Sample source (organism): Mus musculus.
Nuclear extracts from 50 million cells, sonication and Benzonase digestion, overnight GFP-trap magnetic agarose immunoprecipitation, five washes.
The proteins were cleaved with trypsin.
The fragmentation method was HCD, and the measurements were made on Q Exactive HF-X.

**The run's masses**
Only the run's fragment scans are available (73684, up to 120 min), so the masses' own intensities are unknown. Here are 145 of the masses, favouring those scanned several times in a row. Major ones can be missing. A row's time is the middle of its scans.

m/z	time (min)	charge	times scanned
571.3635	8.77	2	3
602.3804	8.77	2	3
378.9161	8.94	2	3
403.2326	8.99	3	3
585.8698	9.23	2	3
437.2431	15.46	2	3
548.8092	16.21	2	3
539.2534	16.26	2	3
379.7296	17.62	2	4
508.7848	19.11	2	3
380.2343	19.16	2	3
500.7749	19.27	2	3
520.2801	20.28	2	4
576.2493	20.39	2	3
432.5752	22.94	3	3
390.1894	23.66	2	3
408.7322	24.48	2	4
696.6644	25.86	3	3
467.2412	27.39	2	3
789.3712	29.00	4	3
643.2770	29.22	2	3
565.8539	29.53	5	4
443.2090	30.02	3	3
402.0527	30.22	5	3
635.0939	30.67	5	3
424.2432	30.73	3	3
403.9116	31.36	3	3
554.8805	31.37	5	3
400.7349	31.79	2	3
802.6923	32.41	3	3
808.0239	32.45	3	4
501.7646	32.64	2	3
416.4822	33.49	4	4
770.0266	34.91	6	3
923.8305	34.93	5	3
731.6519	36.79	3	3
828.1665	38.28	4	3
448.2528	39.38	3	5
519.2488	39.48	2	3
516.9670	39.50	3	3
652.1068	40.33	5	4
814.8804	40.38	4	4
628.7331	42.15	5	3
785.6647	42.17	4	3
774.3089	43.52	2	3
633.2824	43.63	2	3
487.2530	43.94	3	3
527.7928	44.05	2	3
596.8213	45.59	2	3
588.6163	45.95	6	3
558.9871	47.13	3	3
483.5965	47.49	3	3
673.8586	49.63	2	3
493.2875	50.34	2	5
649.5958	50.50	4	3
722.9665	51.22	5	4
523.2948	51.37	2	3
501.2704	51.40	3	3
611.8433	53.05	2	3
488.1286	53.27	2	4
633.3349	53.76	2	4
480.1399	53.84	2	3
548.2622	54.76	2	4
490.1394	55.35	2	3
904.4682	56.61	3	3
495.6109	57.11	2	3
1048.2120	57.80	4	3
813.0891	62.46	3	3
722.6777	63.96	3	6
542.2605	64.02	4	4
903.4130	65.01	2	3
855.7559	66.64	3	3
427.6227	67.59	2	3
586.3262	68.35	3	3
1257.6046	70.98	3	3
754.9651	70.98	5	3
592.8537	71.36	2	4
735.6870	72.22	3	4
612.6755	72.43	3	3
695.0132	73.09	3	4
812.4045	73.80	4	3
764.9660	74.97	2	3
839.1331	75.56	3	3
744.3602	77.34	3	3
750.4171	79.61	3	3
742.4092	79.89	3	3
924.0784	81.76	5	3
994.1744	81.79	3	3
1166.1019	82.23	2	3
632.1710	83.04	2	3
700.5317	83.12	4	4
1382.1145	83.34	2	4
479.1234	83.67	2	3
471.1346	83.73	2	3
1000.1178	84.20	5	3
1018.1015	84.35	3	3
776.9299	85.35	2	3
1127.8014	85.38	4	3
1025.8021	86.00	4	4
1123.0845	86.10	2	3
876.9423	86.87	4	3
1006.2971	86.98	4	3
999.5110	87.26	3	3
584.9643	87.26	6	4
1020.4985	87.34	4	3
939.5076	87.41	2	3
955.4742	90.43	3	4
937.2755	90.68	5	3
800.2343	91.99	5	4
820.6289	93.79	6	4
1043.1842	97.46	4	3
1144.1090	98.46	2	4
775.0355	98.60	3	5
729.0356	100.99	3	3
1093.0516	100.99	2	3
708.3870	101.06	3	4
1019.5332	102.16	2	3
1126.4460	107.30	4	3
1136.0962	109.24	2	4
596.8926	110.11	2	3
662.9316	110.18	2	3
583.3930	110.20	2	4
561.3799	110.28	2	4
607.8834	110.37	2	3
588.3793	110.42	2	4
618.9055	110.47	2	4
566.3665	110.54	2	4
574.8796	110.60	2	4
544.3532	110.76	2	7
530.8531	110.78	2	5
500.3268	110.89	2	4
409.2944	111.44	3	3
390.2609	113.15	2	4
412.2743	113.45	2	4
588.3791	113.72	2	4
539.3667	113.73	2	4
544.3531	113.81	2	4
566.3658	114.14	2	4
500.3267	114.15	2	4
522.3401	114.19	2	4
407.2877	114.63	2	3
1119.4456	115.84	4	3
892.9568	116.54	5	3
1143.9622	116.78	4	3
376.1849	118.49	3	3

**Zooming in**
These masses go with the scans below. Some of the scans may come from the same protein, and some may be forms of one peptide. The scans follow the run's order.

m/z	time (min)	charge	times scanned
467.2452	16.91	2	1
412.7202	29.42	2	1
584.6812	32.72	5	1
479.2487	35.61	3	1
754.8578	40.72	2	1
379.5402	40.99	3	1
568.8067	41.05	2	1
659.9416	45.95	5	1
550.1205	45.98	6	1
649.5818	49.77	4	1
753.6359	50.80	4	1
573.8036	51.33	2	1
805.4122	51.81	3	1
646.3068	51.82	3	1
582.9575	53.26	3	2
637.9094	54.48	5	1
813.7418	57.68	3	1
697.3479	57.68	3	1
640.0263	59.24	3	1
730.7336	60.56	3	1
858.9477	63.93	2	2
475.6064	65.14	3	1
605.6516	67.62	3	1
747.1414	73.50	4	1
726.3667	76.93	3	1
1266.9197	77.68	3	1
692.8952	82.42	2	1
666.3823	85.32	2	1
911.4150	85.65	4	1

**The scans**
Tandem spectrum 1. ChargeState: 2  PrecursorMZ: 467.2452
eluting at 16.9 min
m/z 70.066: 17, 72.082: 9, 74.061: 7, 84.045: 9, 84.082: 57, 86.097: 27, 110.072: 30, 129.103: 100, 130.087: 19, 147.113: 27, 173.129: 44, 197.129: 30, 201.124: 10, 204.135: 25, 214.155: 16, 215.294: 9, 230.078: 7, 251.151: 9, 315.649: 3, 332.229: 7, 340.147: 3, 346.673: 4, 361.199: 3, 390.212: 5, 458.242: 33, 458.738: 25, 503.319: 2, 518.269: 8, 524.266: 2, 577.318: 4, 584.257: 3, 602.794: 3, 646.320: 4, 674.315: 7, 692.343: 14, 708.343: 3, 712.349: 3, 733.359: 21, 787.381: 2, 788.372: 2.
Assignment: QIDNMKGK
Probability: 99%
Fragment annotation:
84.045 immonium Q-NH3
84.082 immonium K-NH3
86.097 immonium L/I
129.103 y1-H2O
130.087 y1-NH3
147.113 y1
204.135 y2
214.155 a2
332.229 y3
340.147 b3-NH3
346.673 y6 2+
458.242 prec-H2O 2+
458.738 prec-NH3 2+
577.318 y5
584.257 b5-H2O
692.343 y6
712.349 b6-H2O
787.381 b7

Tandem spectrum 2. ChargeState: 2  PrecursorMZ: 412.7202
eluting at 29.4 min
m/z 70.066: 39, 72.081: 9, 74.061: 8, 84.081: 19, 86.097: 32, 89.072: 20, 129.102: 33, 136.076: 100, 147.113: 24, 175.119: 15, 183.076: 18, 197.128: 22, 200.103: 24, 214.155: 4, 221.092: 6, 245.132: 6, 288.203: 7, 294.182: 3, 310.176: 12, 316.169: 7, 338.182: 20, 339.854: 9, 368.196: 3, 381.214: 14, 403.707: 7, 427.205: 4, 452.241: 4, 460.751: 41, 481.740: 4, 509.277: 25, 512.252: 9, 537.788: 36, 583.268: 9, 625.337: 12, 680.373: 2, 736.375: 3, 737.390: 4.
Assignment: AQIMAYK
Probability: 99%
Fragment annotation:
84.081 immonium K-NH3
86.097 immonium L/I
129.102 y1-H2O
136.076 immonium Y
147.113 y1
183.076 b2-NH3
200.103 b2
245.132 int IM
310.176 y2
316.169 int IMA
381.214 y3
427.205 b4-NH3
512.252 y4
625.337 y5
736.375 y6-NH3

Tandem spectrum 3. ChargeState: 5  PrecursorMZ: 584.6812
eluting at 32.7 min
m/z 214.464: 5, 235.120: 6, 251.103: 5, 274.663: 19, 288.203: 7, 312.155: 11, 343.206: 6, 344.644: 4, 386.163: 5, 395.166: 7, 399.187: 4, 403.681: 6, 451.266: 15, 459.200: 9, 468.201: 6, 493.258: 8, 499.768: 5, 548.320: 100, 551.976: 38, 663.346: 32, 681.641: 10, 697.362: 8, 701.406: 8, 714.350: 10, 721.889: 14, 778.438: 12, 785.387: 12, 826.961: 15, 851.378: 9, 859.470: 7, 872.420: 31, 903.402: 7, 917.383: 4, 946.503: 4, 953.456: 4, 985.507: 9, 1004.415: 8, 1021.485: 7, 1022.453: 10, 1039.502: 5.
Assignment: ETHHSNTQSPEVSHPHPASPVDPYLR
Probability: 90%
Fragment annotation:
235.120 int HP
274.663 y4 2+
288.203 y2
312.155 int PVD
344.644 b6-H2O 2+
395.166 b7-H2O 2+
399.187 int SPVD
451.266 y3
459.200 b8-H2O 2+
468.201 b8 2+
548.320 y4
663.346 y5
859.470 y7
903.402 b16 2+
917.383 b8-H2O
946.503 y8
1004.415 b9-H2O
1022.453 b19-NH3 2+

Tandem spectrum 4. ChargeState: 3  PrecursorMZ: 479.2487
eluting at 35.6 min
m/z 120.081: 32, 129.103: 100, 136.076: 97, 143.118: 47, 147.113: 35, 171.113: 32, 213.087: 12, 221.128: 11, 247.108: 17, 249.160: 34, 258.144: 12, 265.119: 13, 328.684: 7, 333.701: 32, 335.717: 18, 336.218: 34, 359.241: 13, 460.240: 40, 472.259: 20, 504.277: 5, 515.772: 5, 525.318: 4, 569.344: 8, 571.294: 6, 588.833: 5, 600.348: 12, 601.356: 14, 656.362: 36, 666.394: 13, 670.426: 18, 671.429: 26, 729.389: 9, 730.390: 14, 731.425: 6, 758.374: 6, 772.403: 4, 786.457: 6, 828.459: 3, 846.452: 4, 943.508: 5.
Assignment: YIESPDVEKEVK
Probability: 90%
Fragment annotation:
129.103 y1-H2O
136.076 immonium Y
147.113 y1
249.160 a2
472.259 y8 2+
515.772 y9 2+
571.294 y10-H2O 2+
731.425 y6
828.459 y7-H2O
846.452 y7
943.508 y8

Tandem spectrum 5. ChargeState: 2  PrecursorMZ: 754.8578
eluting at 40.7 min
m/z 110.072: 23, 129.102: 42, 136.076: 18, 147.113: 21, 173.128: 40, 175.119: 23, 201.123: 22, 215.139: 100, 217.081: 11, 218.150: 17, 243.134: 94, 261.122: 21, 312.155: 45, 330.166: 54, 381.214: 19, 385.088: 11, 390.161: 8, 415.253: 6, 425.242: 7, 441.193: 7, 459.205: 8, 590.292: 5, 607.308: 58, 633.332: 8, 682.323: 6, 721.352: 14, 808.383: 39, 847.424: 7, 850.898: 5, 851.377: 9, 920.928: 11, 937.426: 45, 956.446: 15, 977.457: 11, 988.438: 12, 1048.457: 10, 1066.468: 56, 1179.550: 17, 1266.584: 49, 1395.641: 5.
Assignment: LESLEESNPEYAK
Probability: 99%
Fragment annotation:
129.102 y1-H2O
136.076 immonium Y
147.113 y1
201.123 y2-NH3
215.139 a2
217.081 int ES
218.150 y2
243.134 b2
312.155 b3-H2O
330.166 b3
381.214 y3
425.242 b4-H2O
459.205 int ESLE
607.308 y5
721.352 y6
808.383 y7
937.426 y8
1048.457 y9-H2O
1066.468 y9
1179.550 y10
1266.584 y11

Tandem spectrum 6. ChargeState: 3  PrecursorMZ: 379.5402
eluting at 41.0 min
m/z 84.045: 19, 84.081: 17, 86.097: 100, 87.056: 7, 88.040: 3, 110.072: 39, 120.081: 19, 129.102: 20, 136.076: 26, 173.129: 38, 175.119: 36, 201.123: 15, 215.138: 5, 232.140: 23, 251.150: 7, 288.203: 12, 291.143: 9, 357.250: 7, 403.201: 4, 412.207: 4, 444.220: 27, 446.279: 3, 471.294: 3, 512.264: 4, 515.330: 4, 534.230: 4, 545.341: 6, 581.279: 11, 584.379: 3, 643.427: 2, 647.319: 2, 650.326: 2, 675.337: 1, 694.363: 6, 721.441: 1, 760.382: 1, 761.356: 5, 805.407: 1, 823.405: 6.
Assignment: LSIELHPDGR
Probability: 99%
Fragment annotation:
84.045 immonium E-H2O
86.097 immonium L/I
88.040 immonium D
110.072 immonium H
173.129 a2
175.119 y1
201.123 b2
232.140 y2
251.150 int LH
291.143 y5 2+
403.201 y7-H2O 2+
412.207 y7 2+
444.220 y4
512.264 y9 2+
581.279 y5
694.363 y6
823.405 y7

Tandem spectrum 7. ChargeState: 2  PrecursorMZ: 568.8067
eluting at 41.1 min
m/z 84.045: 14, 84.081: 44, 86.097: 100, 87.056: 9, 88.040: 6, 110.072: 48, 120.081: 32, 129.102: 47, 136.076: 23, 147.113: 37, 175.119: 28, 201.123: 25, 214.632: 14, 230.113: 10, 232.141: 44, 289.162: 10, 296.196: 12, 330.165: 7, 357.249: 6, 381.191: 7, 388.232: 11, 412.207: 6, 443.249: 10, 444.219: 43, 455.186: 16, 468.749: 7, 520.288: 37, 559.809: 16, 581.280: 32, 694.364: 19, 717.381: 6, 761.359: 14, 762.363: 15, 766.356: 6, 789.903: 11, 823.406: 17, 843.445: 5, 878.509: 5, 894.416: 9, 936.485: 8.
The same neutral mass as scan 6, in a different charge state and at about the same time. Shared peaks include that scan's b2, y1, y2, y4, y5, y6, y7 and y7 2+.
Assignment: LSIELHPDGR
Probability: 99%
Fragment annotation:
84.045 immonium E-H2O
86.097 immonium L/I
88.040 immonium D
110.072 immonium H
175.119 y1
201.123 b2
232.141 y2
296.196 b3-H2O
330.165 int SIE
412.207 y7 2+
443.249 b4
444.219 y4
468.749 y8 2+
581.280 y5
694.364 y6
823.406 y7
936.485 y8

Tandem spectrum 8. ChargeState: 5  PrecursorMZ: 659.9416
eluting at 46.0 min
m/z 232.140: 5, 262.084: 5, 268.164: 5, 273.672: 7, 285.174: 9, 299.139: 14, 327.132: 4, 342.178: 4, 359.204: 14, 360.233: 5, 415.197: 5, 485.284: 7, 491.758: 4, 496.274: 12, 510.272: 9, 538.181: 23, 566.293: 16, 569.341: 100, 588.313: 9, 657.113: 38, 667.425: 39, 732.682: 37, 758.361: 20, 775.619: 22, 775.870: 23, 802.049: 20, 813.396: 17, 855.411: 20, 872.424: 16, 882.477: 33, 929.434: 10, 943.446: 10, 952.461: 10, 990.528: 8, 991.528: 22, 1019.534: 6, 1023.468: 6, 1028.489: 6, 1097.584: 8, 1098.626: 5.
Assignment: QRQAILGDHPSSFRHDGYGSHGPLLPLPSR
Probability: 60%
Fragment annotation:
268.164 int GPL
285.174 y5 2+
342.178 y3-NH3
359.204 y3
510.272 b9 2+
569.341 y5
802.049 b22 3+
882.477 b8
943.446 b17-NH3 2+
1019.534 b9

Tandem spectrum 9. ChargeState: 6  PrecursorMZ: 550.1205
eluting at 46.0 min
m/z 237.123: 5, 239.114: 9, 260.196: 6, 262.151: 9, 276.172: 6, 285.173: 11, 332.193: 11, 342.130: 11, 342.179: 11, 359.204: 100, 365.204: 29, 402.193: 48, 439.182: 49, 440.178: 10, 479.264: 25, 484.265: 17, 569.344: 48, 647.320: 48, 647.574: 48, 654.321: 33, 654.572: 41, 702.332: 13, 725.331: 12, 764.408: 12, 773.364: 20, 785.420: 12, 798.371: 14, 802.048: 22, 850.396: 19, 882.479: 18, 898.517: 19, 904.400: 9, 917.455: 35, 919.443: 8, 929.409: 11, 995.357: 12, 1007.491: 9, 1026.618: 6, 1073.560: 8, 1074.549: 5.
Assignment: QRQAILGDHPSSFRHDGYGSHGPLLPLPSR
Probability: 60%
Fragment annotation:
262.151 y2
276.172 y5-H2O 2+
285.173 y5 2+
342.179 y3-NH3
359.204 y3
484.265 b4
569.344 y5
802.048 b22 3+
882.479 b8

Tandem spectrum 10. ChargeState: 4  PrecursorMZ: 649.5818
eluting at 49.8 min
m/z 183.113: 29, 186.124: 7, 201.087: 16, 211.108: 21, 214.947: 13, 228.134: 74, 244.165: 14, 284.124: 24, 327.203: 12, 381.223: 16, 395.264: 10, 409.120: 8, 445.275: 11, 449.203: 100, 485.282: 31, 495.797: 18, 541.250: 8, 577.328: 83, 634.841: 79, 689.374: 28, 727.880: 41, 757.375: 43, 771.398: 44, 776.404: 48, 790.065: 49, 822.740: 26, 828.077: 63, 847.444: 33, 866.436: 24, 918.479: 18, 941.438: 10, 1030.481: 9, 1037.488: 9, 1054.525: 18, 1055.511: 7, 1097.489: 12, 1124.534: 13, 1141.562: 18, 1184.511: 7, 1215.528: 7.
Assignment: LNVIRNDNDSWDYTKPYLGRR
Probability: 99%
Fragment annotation:
211.108 b2-NH3
228.134 b2
327.203 b3
381.223 y6 2+
445.275 y7 2+
495.797 y8 2+
577.328 y9 2+
634.841 y10 2+
727.880 y11 2+
771.398 y12 2+
790.065 y19 3+
828.077 y20 3+
1054.525 b9
1124.534 b10-NH3
1141.562 b10

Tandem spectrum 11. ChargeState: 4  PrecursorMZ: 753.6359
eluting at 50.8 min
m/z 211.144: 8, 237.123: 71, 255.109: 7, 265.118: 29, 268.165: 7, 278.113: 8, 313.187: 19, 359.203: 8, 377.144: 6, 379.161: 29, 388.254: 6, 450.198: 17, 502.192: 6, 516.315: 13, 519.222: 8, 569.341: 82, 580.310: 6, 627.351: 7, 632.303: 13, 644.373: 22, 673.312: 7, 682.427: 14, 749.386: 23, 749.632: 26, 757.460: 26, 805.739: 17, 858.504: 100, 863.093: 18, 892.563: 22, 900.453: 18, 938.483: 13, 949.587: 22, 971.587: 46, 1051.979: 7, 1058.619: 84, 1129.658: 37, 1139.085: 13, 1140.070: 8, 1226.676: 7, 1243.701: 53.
Assignment: QAILGDHPSSFRHDGYGSHGPLLPLPSR
Probability: 90%
Fragment annotation:
268.165 int GPL
278.113 int GYG
313.187 b3
359.203 y3
569.341 y5
580.310 b6-H2O
682.427 y6
749.386 prec-NH3 4+
749.632 prec-NH3 4+ isotope
892.563 y8
900.453 y25 3+
949.587 y9
1051.979 b20-NH3 2+
1139.085 y21 2+
Another precursor seems to contribute: TYNASITLQQQLK (2+, m/z 754.41): b2 265.118, b3 379.161, y3 388.254, b4 450.198, y4 516.315, y5 644.373, y6 757.460, y7 858.504, y8 971.587, y9 1058.619, y10 1129.658, y11 1243.701

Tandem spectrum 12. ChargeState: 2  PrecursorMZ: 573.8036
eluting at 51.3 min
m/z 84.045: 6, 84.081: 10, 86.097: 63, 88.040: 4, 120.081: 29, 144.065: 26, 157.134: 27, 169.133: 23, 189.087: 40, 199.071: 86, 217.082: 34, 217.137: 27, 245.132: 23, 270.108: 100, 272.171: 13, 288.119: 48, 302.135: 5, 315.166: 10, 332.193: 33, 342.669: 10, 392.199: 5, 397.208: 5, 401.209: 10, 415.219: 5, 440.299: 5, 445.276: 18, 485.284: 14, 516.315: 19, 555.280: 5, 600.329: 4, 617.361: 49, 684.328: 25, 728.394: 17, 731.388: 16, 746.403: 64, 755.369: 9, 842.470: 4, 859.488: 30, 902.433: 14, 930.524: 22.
Assignment: DTALETALNAK
Probability: 99%
Fragment annotation:
84.045 immonium E-H2O
84.081 immonium K-NH3
86.097 immonium L/I
88.040 a1
189.087 a2
199.071 b2-H2O
217.082 b2
270.108 b3-H2O
288.119 b3
302.135 int ETA
315.166 y3-NH3
332.193 y3
415.219 int TALE
445.276 y4
516.315 y5
600.329 y6-NH3
617.361 y6
728.394 y7-H2O
746.403 y7
859.488 y8
930.524 y9
Another precursor seems to contribute: LMFAPADEPR (2+, m/z 573.78): b2 245.132, y2 272.171, b3 392.199, y6 684.328, y7 755.369, y8 902.433

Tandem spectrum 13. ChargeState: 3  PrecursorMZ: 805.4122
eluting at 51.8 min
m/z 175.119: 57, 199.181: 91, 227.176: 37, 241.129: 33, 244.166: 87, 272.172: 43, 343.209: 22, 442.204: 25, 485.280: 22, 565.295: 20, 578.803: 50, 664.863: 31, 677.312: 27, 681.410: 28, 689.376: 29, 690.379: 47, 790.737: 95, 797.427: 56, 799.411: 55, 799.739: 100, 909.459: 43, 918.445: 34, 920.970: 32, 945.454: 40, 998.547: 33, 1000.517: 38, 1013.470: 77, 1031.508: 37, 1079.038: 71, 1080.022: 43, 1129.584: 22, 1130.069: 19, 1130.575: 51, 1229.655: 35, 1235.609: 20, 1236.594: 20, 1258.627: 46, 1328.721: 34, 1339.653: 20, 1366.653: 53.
Assignment: TRTSQEELLAEMVQGQNRAPR
Probability: 90%
Fragment annotation:
175.119 y1
241.129 b2-NH3
272.172 y2
343.209 y3
565.295 b10 2+
578.803 y10 2+
799.411 prec-H2O 3+
799.739 prec-NH3 3+
909.459 y8-NH3
920.970 y16 2+
1079.038 y19 2+
1129.584 b10
1258.627 b11
1339.653 y12-NH3

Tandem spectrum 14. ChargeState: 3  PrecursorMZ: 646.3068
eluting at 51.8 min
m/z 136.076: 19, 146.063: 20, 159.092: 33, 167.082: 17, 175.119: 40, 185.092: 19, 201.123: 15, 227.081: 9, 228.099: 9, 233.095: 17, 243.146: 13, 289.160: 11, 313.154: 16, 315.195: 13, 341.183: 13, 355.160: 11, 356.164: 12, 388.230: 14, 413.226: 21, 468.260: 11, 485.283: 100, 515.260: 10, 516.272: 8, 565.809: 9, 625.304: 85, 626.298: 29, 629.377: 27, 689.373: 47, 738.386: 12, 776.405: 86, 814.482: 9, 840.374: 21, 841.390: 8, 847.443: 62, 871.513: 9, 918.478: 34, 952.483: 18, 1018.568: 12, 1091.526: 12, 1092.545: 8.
Assignment: EMPEQEAAVDVIPDHTR
Probability: 90%
Fragment annotation:
175.119 y1
233.095 a2
313.154 y5 2+
355.160 int PEQ
413.226 y3
625.304 y5
738.386 y6
952.483 y8

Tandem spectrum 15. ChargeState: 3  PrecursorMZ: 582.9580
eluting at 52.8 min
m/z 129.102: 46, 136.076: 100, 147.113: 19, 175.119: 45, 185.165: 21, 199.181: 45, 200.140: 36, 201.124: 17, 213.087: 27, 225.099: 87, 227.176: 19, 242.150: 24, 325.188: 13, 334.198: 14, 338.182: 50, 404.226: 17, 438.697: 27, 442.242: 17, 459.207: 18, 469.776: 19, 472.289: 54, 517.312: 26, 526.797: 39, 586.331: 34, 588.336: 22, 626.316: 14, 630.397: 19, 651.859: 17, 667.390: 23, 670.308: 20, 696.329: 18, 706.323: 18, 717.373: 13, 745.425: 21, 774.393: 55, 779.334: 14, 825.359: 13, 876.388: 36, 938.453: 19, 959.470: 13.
Assignment: LSEEIVVTPNQDSGMK
Probability: 90%
Fragment annotation:
129.102 y1-H2O
147.113 y1
201.124 b2
438.697 y8 2+
459.207 b4
779.334 y7
876.388 y8

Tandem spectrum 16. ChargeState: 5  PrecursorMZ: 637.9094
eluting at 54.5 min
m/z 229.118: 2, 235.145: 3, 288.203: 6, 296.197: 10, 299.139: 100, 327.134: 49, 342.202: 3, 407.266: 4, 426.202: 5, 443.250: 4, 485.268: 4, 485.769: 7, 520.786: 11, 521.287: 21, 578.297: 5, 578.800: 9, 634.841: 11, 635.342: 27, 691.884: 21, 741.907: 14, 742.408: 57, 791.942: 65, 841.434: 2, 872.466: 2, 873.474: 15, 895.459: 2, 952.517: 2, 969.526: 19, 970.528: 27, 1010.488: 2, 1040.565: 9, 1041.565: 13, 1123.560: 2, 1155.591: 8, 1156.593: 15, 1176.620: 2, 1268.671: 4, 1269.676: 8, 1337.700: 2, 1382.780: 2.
Assignment: no confident match
Some peaks fit a peptide that may have been co-isolated: YYVTIIDAPGHRDFIK (3+, m/z 636.67): b2 327.134, y3 407.266, b3 426.202, y8 969.526, y9 1040.565, y10 1155.591, y11 1268.671

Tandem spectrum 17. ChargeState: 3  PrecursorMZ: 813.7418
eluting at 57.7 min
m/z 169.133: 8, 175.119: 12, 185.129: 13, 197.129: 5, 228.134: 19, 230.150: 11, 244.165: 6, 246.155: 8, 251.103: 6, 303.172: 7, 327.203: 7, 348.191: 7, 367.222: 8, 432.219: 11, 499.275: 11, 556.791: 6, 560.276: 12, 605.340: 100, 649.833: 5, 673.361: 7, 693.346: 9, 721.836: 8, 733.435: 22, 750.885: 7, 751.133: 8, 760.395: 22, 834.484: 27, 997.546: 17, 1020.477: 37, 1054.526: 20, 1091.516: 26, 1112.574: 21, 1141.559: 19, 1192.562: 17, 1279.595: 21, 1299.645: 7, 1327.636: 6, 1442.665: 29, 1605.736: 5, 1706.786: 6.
Against scan 10, this peptide measures about 156.09 Da lighter. The peaks in common include scan 10's b2, b3, b9 and b10. Moved by the same mass, divided by the ion's charge: that scan's y6 2+ to 303.172 (y5 2+ here), y7 2+ to 367.222 (y6 2+ here), y9 2+ to 499.275 (y8 2+ here), y10 2+ to 556.791 (y9 2+ here), y11 2+ to 649.833 (y10 2+ here).
Assignment: LNVIRNDNDSWDYTKPYLGR
Probability: 99%
Fragment annotation:
175.119 y1
228.134 b2
230.150 int TK
303.172 y5 2+
327.203 b3
367.222 y6 2+
499.275 y8 2+
556.791 y9 2+
605.340 y5
649.833 y10 2+
693.346 y11 2+
721.836 b12 2+
733.435 y6
834.484 y7
997.546 y8
1054.526 b9
1112.574 y9
1141.559 b10
1299.645 a11
1327.636 b11
1442.665 b12
1605.736 b13
1706.786 b14

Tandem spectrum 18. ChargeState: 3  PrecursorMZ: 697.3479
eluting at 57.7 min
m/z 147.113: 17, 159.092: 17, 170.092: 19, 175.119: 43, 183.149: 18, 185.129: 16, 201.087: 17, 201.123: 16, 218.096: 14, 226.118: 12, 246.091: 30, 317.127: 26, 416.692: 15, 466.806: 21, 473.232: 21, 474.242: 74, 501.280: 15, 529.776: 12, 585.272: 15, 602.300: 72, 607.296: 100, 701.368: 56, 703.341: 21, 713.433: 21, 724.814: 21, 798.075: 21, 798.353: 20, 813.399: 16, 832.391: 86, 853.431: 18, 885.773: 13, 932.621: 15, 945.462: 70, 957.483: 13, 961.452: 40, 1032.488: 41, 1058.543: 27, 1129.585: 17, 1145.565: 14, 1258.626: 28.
Compared with scan 13, this peptide measures about 324.19 Da lighter. Recurring here: scan 13's b10, b11 and y1.
Assignment: TRTSQEELLAEMVQGQNR
Probability: 99%
Fragment annotation:
175.119 y1
185.129 int LA
201.087 int AE
416.692 b7 2+
473.232 b8 2+
474.242 y4
529.776 b9 2+
585.272 y5-NH3
602.300 y5
701.368 y6
703.341 b6
945.462 b8
961.452 y8
1032.488 y9
1058.543 b9
1129.585 b10
1145.565 y10
1258.626 b11

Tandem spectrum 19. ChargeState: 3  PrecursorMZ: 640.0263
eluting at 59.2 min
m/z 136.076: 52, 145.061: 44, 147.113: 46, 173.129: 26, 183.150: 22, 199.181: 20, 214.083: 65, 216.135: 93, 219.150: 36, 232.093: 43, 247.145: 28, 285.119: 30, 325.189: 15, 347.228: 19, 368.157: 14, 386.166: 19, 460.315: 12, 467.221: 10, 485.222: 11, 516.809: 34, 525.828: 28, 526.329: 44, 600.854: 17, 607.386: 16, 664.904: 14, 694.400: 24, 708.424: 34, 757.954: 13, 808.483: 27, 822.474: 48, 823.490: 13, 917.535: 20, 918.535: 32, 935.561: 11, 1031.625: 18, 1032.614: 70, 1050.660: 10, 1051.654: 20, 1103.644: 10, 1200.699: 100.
Assignment: SGSATVSKPAPLNTFLSIK
Probability: 99%
Fragment annotation:
145.061 b2
147.113 y1
214.083 b3-H2O
216.135 int SK
232.093 b3
285.119 b4-H2O
325.189 int PLN
347.228 y3
386.166 b5-H2O
460.315 y4
516.809 y9 2+
600.854 y11 2+
607.386 y5
664.904 y12 2+
708.424 y6
757.954 y14 2+
808.483 y15 2+
822.474 y7
917.535 y8-H2O
918.535 y8-NH3
935.561 y8
1032.614 y9
1103.644 y10
1200.699 y11

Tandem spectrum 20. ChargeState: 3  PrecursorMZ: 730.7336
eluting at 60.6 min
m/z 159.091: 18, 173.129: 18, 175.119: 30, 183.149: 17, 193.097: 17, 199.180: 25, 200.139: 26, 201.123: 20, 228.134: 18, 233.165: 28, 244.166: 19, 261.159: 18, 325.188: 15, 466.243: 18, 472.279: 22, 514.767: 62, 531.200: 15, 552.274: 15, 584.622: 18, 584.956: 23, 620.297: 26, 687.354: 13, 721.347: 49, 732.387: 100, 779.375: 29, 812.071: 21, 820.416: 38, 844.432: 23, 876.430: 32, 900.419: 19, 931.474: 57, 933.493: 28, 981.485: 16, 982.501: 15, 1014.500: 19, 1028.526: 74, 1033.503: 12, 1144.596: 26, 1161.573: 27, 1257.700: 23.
Assignment: LIQAVRDNSFLIVTGNTGSGK
Probability: 90%
Fragment annotation:
199.180 a2
620.297 y7
721.347 y8
820.416 y9
933.493 y10
982.501 y19 2+
1144.596 b10
1257.700 b11

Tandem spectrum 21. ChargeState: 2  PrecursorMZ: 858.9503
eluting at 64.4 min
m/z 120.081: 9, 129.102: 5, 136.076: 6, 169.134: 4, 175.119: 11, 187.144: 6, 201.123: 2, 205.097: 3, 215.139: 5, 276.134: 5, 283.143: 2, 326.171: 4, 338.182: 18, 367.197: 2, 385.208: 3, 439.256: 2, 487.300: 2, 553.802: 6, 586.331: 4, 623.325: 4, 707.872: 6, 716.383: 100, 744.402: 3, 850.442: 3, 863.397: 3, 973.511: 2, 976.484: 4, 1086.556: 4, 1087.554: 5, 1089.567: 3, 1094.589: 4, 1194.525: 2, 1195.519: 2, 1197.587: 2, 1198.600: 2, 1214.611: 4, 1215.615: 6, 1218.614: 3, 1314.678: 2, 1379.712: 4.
Assignment: GLDPVEILQEREYR
Probability: 90%
Fragment annotation:
136.076 immonium Y
175.119 y1
326.171 int LDP
338.182 y2
439.256 int PVEI
553.802 y8 2+
623.325 y4
707.872 y11-NH3 2+
716.383 y11 2+
850.442 prec-NH3 2+
863.397 y6-NH3
976.484 y7-NH3
1089.567 y8-NH3
1218.614 y9-NH3
1379.712 b12

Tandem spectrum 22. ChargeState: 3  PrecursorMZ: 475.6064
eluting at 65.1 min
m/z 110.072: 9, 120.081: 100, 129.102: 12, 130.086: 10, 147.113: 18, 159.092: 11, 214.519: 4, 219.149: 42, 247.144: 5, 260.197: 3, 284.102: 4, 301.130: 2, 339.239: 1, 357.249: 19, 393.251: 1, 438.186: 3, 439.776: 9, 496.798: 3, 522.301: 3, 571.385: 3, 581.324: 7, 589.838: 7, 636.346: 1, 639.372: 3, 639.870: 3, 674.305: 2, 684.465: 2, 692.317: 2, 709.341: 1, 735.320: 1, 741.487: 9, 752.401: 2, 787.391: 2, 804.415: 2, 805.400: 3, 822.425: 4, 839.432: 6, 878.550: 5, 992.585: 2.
Assignment: FVWNHGITLPLK
Probability: 99%
Fragment annotation:
110.072 immonium H
120.081 immonium F
129.102 y1-H2O
130.086 y1-NH3
147.113 y1
159.092 immonium W
219.149 a2
247.144 b2
260.197 y2
301.130 int WN
339.239 y3-H2O
357.249 y3
438.186 int WNH
439.776 y8 2+
496.798 y9 2+
571.385 y5
581.324 y10-NH3 2+
589.838 y10 2+
639.372 y11 2+
639.870 y11 2+ isotope
684.465 y6
741.487 y7
878.550 y8
992.585 y9

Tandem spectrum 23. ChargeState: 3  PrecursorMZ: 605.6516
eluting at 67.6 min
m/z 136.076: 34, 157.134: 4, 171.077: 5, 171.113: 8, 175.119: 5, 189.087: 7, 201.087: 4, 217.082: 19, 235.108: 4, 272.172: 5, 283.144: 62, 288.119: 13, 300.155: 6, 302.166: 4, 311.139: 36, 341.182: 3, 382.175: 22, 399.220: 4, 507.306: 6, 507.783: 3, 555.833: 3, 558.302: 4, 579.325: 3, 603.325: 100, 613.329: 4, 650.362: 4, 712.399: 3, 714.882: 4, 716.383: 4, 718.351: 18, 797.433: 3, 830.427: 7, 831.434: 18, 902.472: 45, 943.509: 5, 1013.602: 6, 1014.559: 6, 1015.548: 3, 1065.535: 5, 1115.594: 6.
Assignment: TDAVEALTALNHYQIR
Probability: 99%
Fragment annotation:
136.076 immonium Y
175.119 y1
189.087 a2
217.082 b2
288.119 b3
300.155 int AVE
558.302 y9 2+
579.325 y4
650.362 y11 2+
714.882 y12 2+
716.383 y5
830.427 y6
943.509 y7
1115.594 y9

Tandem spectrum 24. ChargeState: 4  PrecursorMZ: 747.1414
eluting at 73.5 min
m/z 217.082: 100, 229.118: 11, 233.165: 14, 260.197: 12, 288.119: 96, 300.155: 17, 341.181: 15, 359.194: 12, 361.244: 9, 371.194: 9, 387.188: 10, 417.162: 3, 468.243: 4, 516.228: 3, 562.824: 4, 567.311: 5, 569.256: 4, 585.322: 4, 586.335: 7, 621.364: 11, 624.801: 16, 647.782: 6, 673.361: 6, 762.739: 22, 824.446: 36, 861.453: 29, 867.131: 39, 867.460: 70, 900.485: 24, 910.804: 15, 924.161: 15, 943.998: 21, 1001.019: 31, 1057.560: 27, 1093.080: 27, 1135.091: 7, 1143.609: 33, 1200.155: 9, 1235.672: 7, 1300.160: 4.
Against scan 23, the neutral mass is about 1170.60 Da heavier. Shared peaks include scan 23's b2 and b3. Moved by the same mass, divided by the ion's charge: scan 23's y9 2+ to 1143.609 (y20 2+ here), y11 2+ to 1235.672 (y22 2+ here).
Assignment: TDAVEALTALNHYQIRVPNGSNPYTLK
Probability: 99%
Fragment annotation:
217.082 b2
229.118 int VE
260.197 y2
288.119 b3
300.155 int AVE
359.194 a4
361.244 y3
371.194 int AVEA
387.188 b4
516.228 b5
569.256 b6-H2O
621.364 y5
673.361 y12 2+
762.739 y20 3+
861.453 y8-H2O
867.131 y23 3+
867.460 y23 3+ isotope
943.998 y16 2+
1001.019 y17 2+
1057.560 y18 2+
1093.080 y19 2+
1135.091 y20-NH3 2+
1143.609 y20 2+
1200.155 y21 2+
1235.672 y22 2+

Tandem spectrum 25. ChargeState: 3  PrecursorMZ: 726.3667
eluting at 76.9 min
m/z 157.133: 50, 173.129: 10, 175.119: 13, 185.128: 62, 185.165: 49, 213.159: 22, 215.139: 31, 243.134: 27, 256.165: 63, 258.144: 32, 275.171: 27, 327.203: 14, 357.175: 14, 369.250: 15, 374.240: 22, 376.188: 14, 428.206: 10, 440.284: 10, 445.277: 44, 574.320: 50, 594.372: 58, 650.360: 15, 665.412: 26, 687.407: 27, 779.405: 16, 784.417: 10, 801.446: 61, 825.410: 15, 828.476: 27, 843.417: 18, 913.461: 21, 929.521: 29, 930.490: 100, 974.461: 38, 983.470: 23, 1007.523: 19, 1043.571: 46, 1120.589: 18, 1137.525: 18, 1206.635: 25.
Assignment: VLENFDTTHLEVEGFASLR
Probability: 90%
Fragment annotation:
175.119 y1
185.165 a2
213.159 b2
650.360 y6
779.405 y7
974.461 y17-NH3 2+
1007.523 y9
1120.589 y10

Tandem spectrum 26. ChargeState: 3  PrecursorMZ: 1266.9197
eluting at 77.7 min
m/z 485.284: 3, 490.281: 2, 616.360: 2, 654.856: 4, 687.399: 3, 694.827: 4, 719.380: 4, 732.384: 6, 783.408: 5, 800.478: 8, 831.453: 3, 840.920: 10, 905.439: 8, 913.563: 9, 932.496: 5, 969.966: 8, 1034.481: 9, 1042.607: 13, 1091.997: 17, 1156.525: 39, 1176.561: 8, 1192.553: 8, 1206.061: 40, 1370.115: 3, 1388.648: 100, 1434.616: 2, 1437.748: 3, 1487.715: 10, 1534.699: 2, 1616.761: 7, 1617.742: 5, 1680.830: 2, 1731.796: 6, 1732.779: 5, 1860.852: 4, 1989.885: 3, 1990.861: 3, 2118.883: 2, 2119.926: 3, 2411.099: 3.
Assignment: RAFLQAILEHEEQDEEEDEVPDDETVNQMIAR
Probability: 99%
Fragment annotation:
490.281 y4
616.360 b5
654.856 b11 2+
687.399 b6
694.827 y12 2+
719.380 b12 2+
732.384 y6
783.408 b13 2+
800.478 b7
831.453 y7
840.920 b14 2+
905.439 b15 2+
913.563 b8
932.496 y8
969.966 b16 2+
1034.481 b17 2+
1042.607 b9
1091.997 b18 2+
1156.525 b19 2+
1176.561 y10
1206.061 b20 2+
1388.648 y12
1437.748 b12
1487.715 y13
1616.761 y14
1680.830 b14
1731.796 y15
1989.885 y17
2411.099 b20

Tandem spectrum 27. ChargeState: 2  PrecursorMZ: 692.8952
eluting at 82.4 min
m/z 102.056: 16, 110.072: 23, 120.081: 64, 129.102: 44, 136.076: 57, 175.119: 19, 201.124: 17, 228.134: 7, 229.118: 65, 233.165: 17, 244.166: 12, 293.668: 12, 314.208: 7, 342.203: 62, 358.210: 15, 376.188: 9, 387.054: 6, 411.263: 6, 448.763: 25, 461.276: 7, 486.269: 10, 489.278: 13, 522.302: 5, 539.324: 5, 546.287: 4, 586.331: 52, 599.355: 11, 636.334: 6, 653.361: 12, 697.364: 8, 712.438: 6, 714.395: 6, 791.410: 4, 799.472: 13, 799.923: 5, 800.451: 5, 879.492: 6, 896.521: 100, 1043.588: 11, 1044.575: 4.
Assignment: IDLFPSLLQNPK
Probability: 99%
Fragment annotation:
120.081 immonium F
129.102 y1-H2O
201.124 a2
229.118 b2
244.166 y2
314.208 a3
342.203 b3
358.210 y3
376.188 int DLF
411.263 int PSLL
448.763 y8 2+
461.276 a4
486.269 y4
489.278 b4
522.302 y9 2+
539.324 int PSLLQ
586.331 b5
599.355 y5
653.361 int PSLLQN
712.438 y6
799.472 y7
879.492 y8-NH3
896.521 y8
1043.588 y9

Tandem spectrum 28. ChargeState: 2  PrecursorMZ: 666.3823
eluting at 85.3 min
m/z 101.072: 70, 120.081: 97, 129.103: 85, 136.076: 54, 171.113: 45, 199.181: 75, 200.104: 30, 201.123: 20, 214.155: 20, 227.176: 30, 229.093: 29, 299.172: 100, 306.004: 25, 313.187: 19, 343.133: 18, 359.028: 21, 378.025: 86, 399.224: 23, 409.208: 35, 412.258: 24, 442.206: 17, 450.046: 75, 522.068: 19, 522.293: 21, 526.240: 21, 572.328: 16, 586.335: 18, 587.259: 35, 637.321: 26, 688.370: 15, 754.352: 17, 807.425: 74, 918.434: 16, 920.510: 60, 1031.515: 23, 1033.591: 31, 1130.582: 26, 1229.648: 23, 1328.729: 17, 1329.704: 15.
Assignment: VAQILGIDIFDK
Probability: 99%
Fragment annotation:
101.072 immonium Q
120.081 immonium F
129.103 y1-H2O
171.113 b2
299.172 b3
313.187 int AQI
399.224 int LGID
409.208 y3
412.258 b4
522.293 y4
572.328 y10-H2O 2+
637.321 y5
807.425 y7
920.510 y8
1033.591 y9

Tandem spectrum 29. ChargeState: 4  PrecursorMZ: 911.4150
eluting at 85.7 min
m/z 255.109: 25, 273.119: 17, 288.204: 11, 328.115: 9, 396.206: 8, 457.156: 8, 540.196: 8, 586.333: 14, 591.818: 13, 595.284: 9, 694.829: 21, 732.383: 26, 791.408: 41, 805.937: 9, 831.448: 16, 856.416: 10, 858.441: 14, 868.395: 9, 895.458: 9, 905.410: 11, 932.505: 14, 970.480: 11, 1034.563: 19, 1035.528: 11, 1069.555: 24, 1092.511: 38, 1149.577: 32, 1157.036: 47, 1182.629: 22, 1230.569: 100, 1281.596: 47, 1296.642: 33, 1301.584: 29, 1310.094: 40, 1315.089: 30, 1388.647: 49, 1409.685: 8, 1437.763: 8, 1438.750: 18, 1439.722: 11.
Relative to scan 26, this peptide measures about 156.11 Da lighter. Shared peaks include that scan's y6, y7, y8, y12 and y12 2+.
Assignment: AFLQAILEHEEQDEEEDEVPDDETVNQMIAR
Probability: 60%
Fragment annotation:
694.829 y12 2+
732.383 y6
831.448 y7
932.505 y8
1388.647 y12

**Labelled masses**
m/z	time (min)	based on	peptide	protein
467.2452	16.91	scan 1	QIDNMKGK	Taf7
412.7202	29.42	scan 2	AQIMAYK	Smarca4
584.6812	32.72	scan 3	ETHHSNTQSPEVSHPHPASPVDPYLR	Znf318
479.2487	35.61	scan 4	YIESPDVEKEVK	Taf7
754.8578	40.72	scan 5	LESLEESNPEYAK	Znf318
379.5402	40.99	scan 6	LSIELHPDGR	Taf7
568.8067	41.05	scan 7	LSIELHPDGR	Taf7
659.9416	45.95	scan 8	QRQAILGDHPSSFRHDGYGSHGPLLPLPSR (uncertain)	Hnrnpll, if the peptide is right
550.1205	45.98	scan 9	QRQAILGDHPSSFRHDGYGSHGPLLPLPSR (uncertain)	Hnrnpll, if the peptide is right
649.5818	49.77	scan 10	LNVIRNDNDSWDYTKPYLGRR	Hnrnpll
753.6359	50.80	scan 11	QAILGDHPSSFRHDGYGSHGPLLPLPSR	Hnrnpll
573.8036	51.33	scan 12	DTALETALNAK	Smarca4
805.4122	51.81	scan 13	TRTSQEELLAEMVQGQNRAPR	Zc3h14
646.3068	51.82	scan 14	EMPEQEAAVDVIPDHTR	Znf318
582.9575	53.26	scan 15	LSEEIVVTPNQDSGMK	Zc3h14
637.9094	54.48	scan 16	unknown	-
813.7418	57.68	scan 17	LNVIRNDNDSWDYTKPYLGR	Hnrnpll
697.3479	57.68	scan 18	TRTSQEELLAEMVQGQNR	Zc3h14
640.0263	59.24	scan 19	SGSATVSKPAPLNTFLSIK	Znf318
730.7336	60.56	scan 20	LIQAVRDNSFLIVTGNTGSGK	Dhx40
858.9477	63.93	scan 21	GLDPVEILQEREYR	Smarca4 (or a close relative)
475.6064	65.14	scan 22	FVWNHGITLPLK	Taf7
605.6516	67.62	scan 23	TDAVEALTALNHYQIR	Hnrnpll
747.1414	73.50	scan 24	TDAVEALTALNHYQIRVPNGSNPYTLK	Hnrnpll
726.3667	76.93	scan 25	VLENFDTTHLEVEGFASLR	Znf318
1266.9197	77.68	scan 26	RAFLQAILEHEEQDEEEDEVPDDETVNQMIAR	Smarca4
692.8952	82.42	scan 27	IDLFPSLLQNPK	Znf318
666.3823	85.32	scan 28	VAQILGIDIFDK	Znf318
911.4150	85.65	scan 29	AFLQAILEHEEQDEEEDEVPDDETVNQMIAR (uncertain)	Smarca4, if the peptide is right

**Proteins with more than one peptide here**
- Scans 1, 4, 6, 7 and 22: 4 peptides of Transcription initiation factor TFIID subunit 7 (Taf7, Q9R1C0). These scans cover residues 43-52, 130-141, 156-167 and 276-283 of its 341 residues.
- Scans 2, 12, 21 and 26: 4 peptides of SWI/SNF-related matrix-associated actin-dependent regulator of chromatin subfamily A member 4 (Smarca4, Q3TKT4). These scans cover residues 182-188, 360-373, 427-437 and 1244-1275 of its 1613 residues. 1 of the peptides could also come from a close relative. Scan 29 may belong here too.
- Scans 3, 5, 14, 19, 25, 27 and 28: 7 peptides of Zinc finger protein 318 (Znf318, Q99PP2). These scans cover residues 608-620, 703-728, 999-1010, 1387-1405, 1888-1899, 1950-1968 and 2209-2225 of its 2237 residues.
- Scans 10, 11, 17, 23 and 24: 5 peptides of Heterogeneous nuclear ribonucleoprotein L-like (Hnrnpll, Q921F4). These scans cover residues 296-316, 325-352 and 556-582 of its 591 residues. Scans 8 and 9 may belong here too.
- Scans 13, 15 and 18: 3 peptides of Zinc finger CCCH domain-containing protein 14 (Zc3h14, Q8BJ05). These scans cover residues 387-407 and 474-489 of its 735 residues.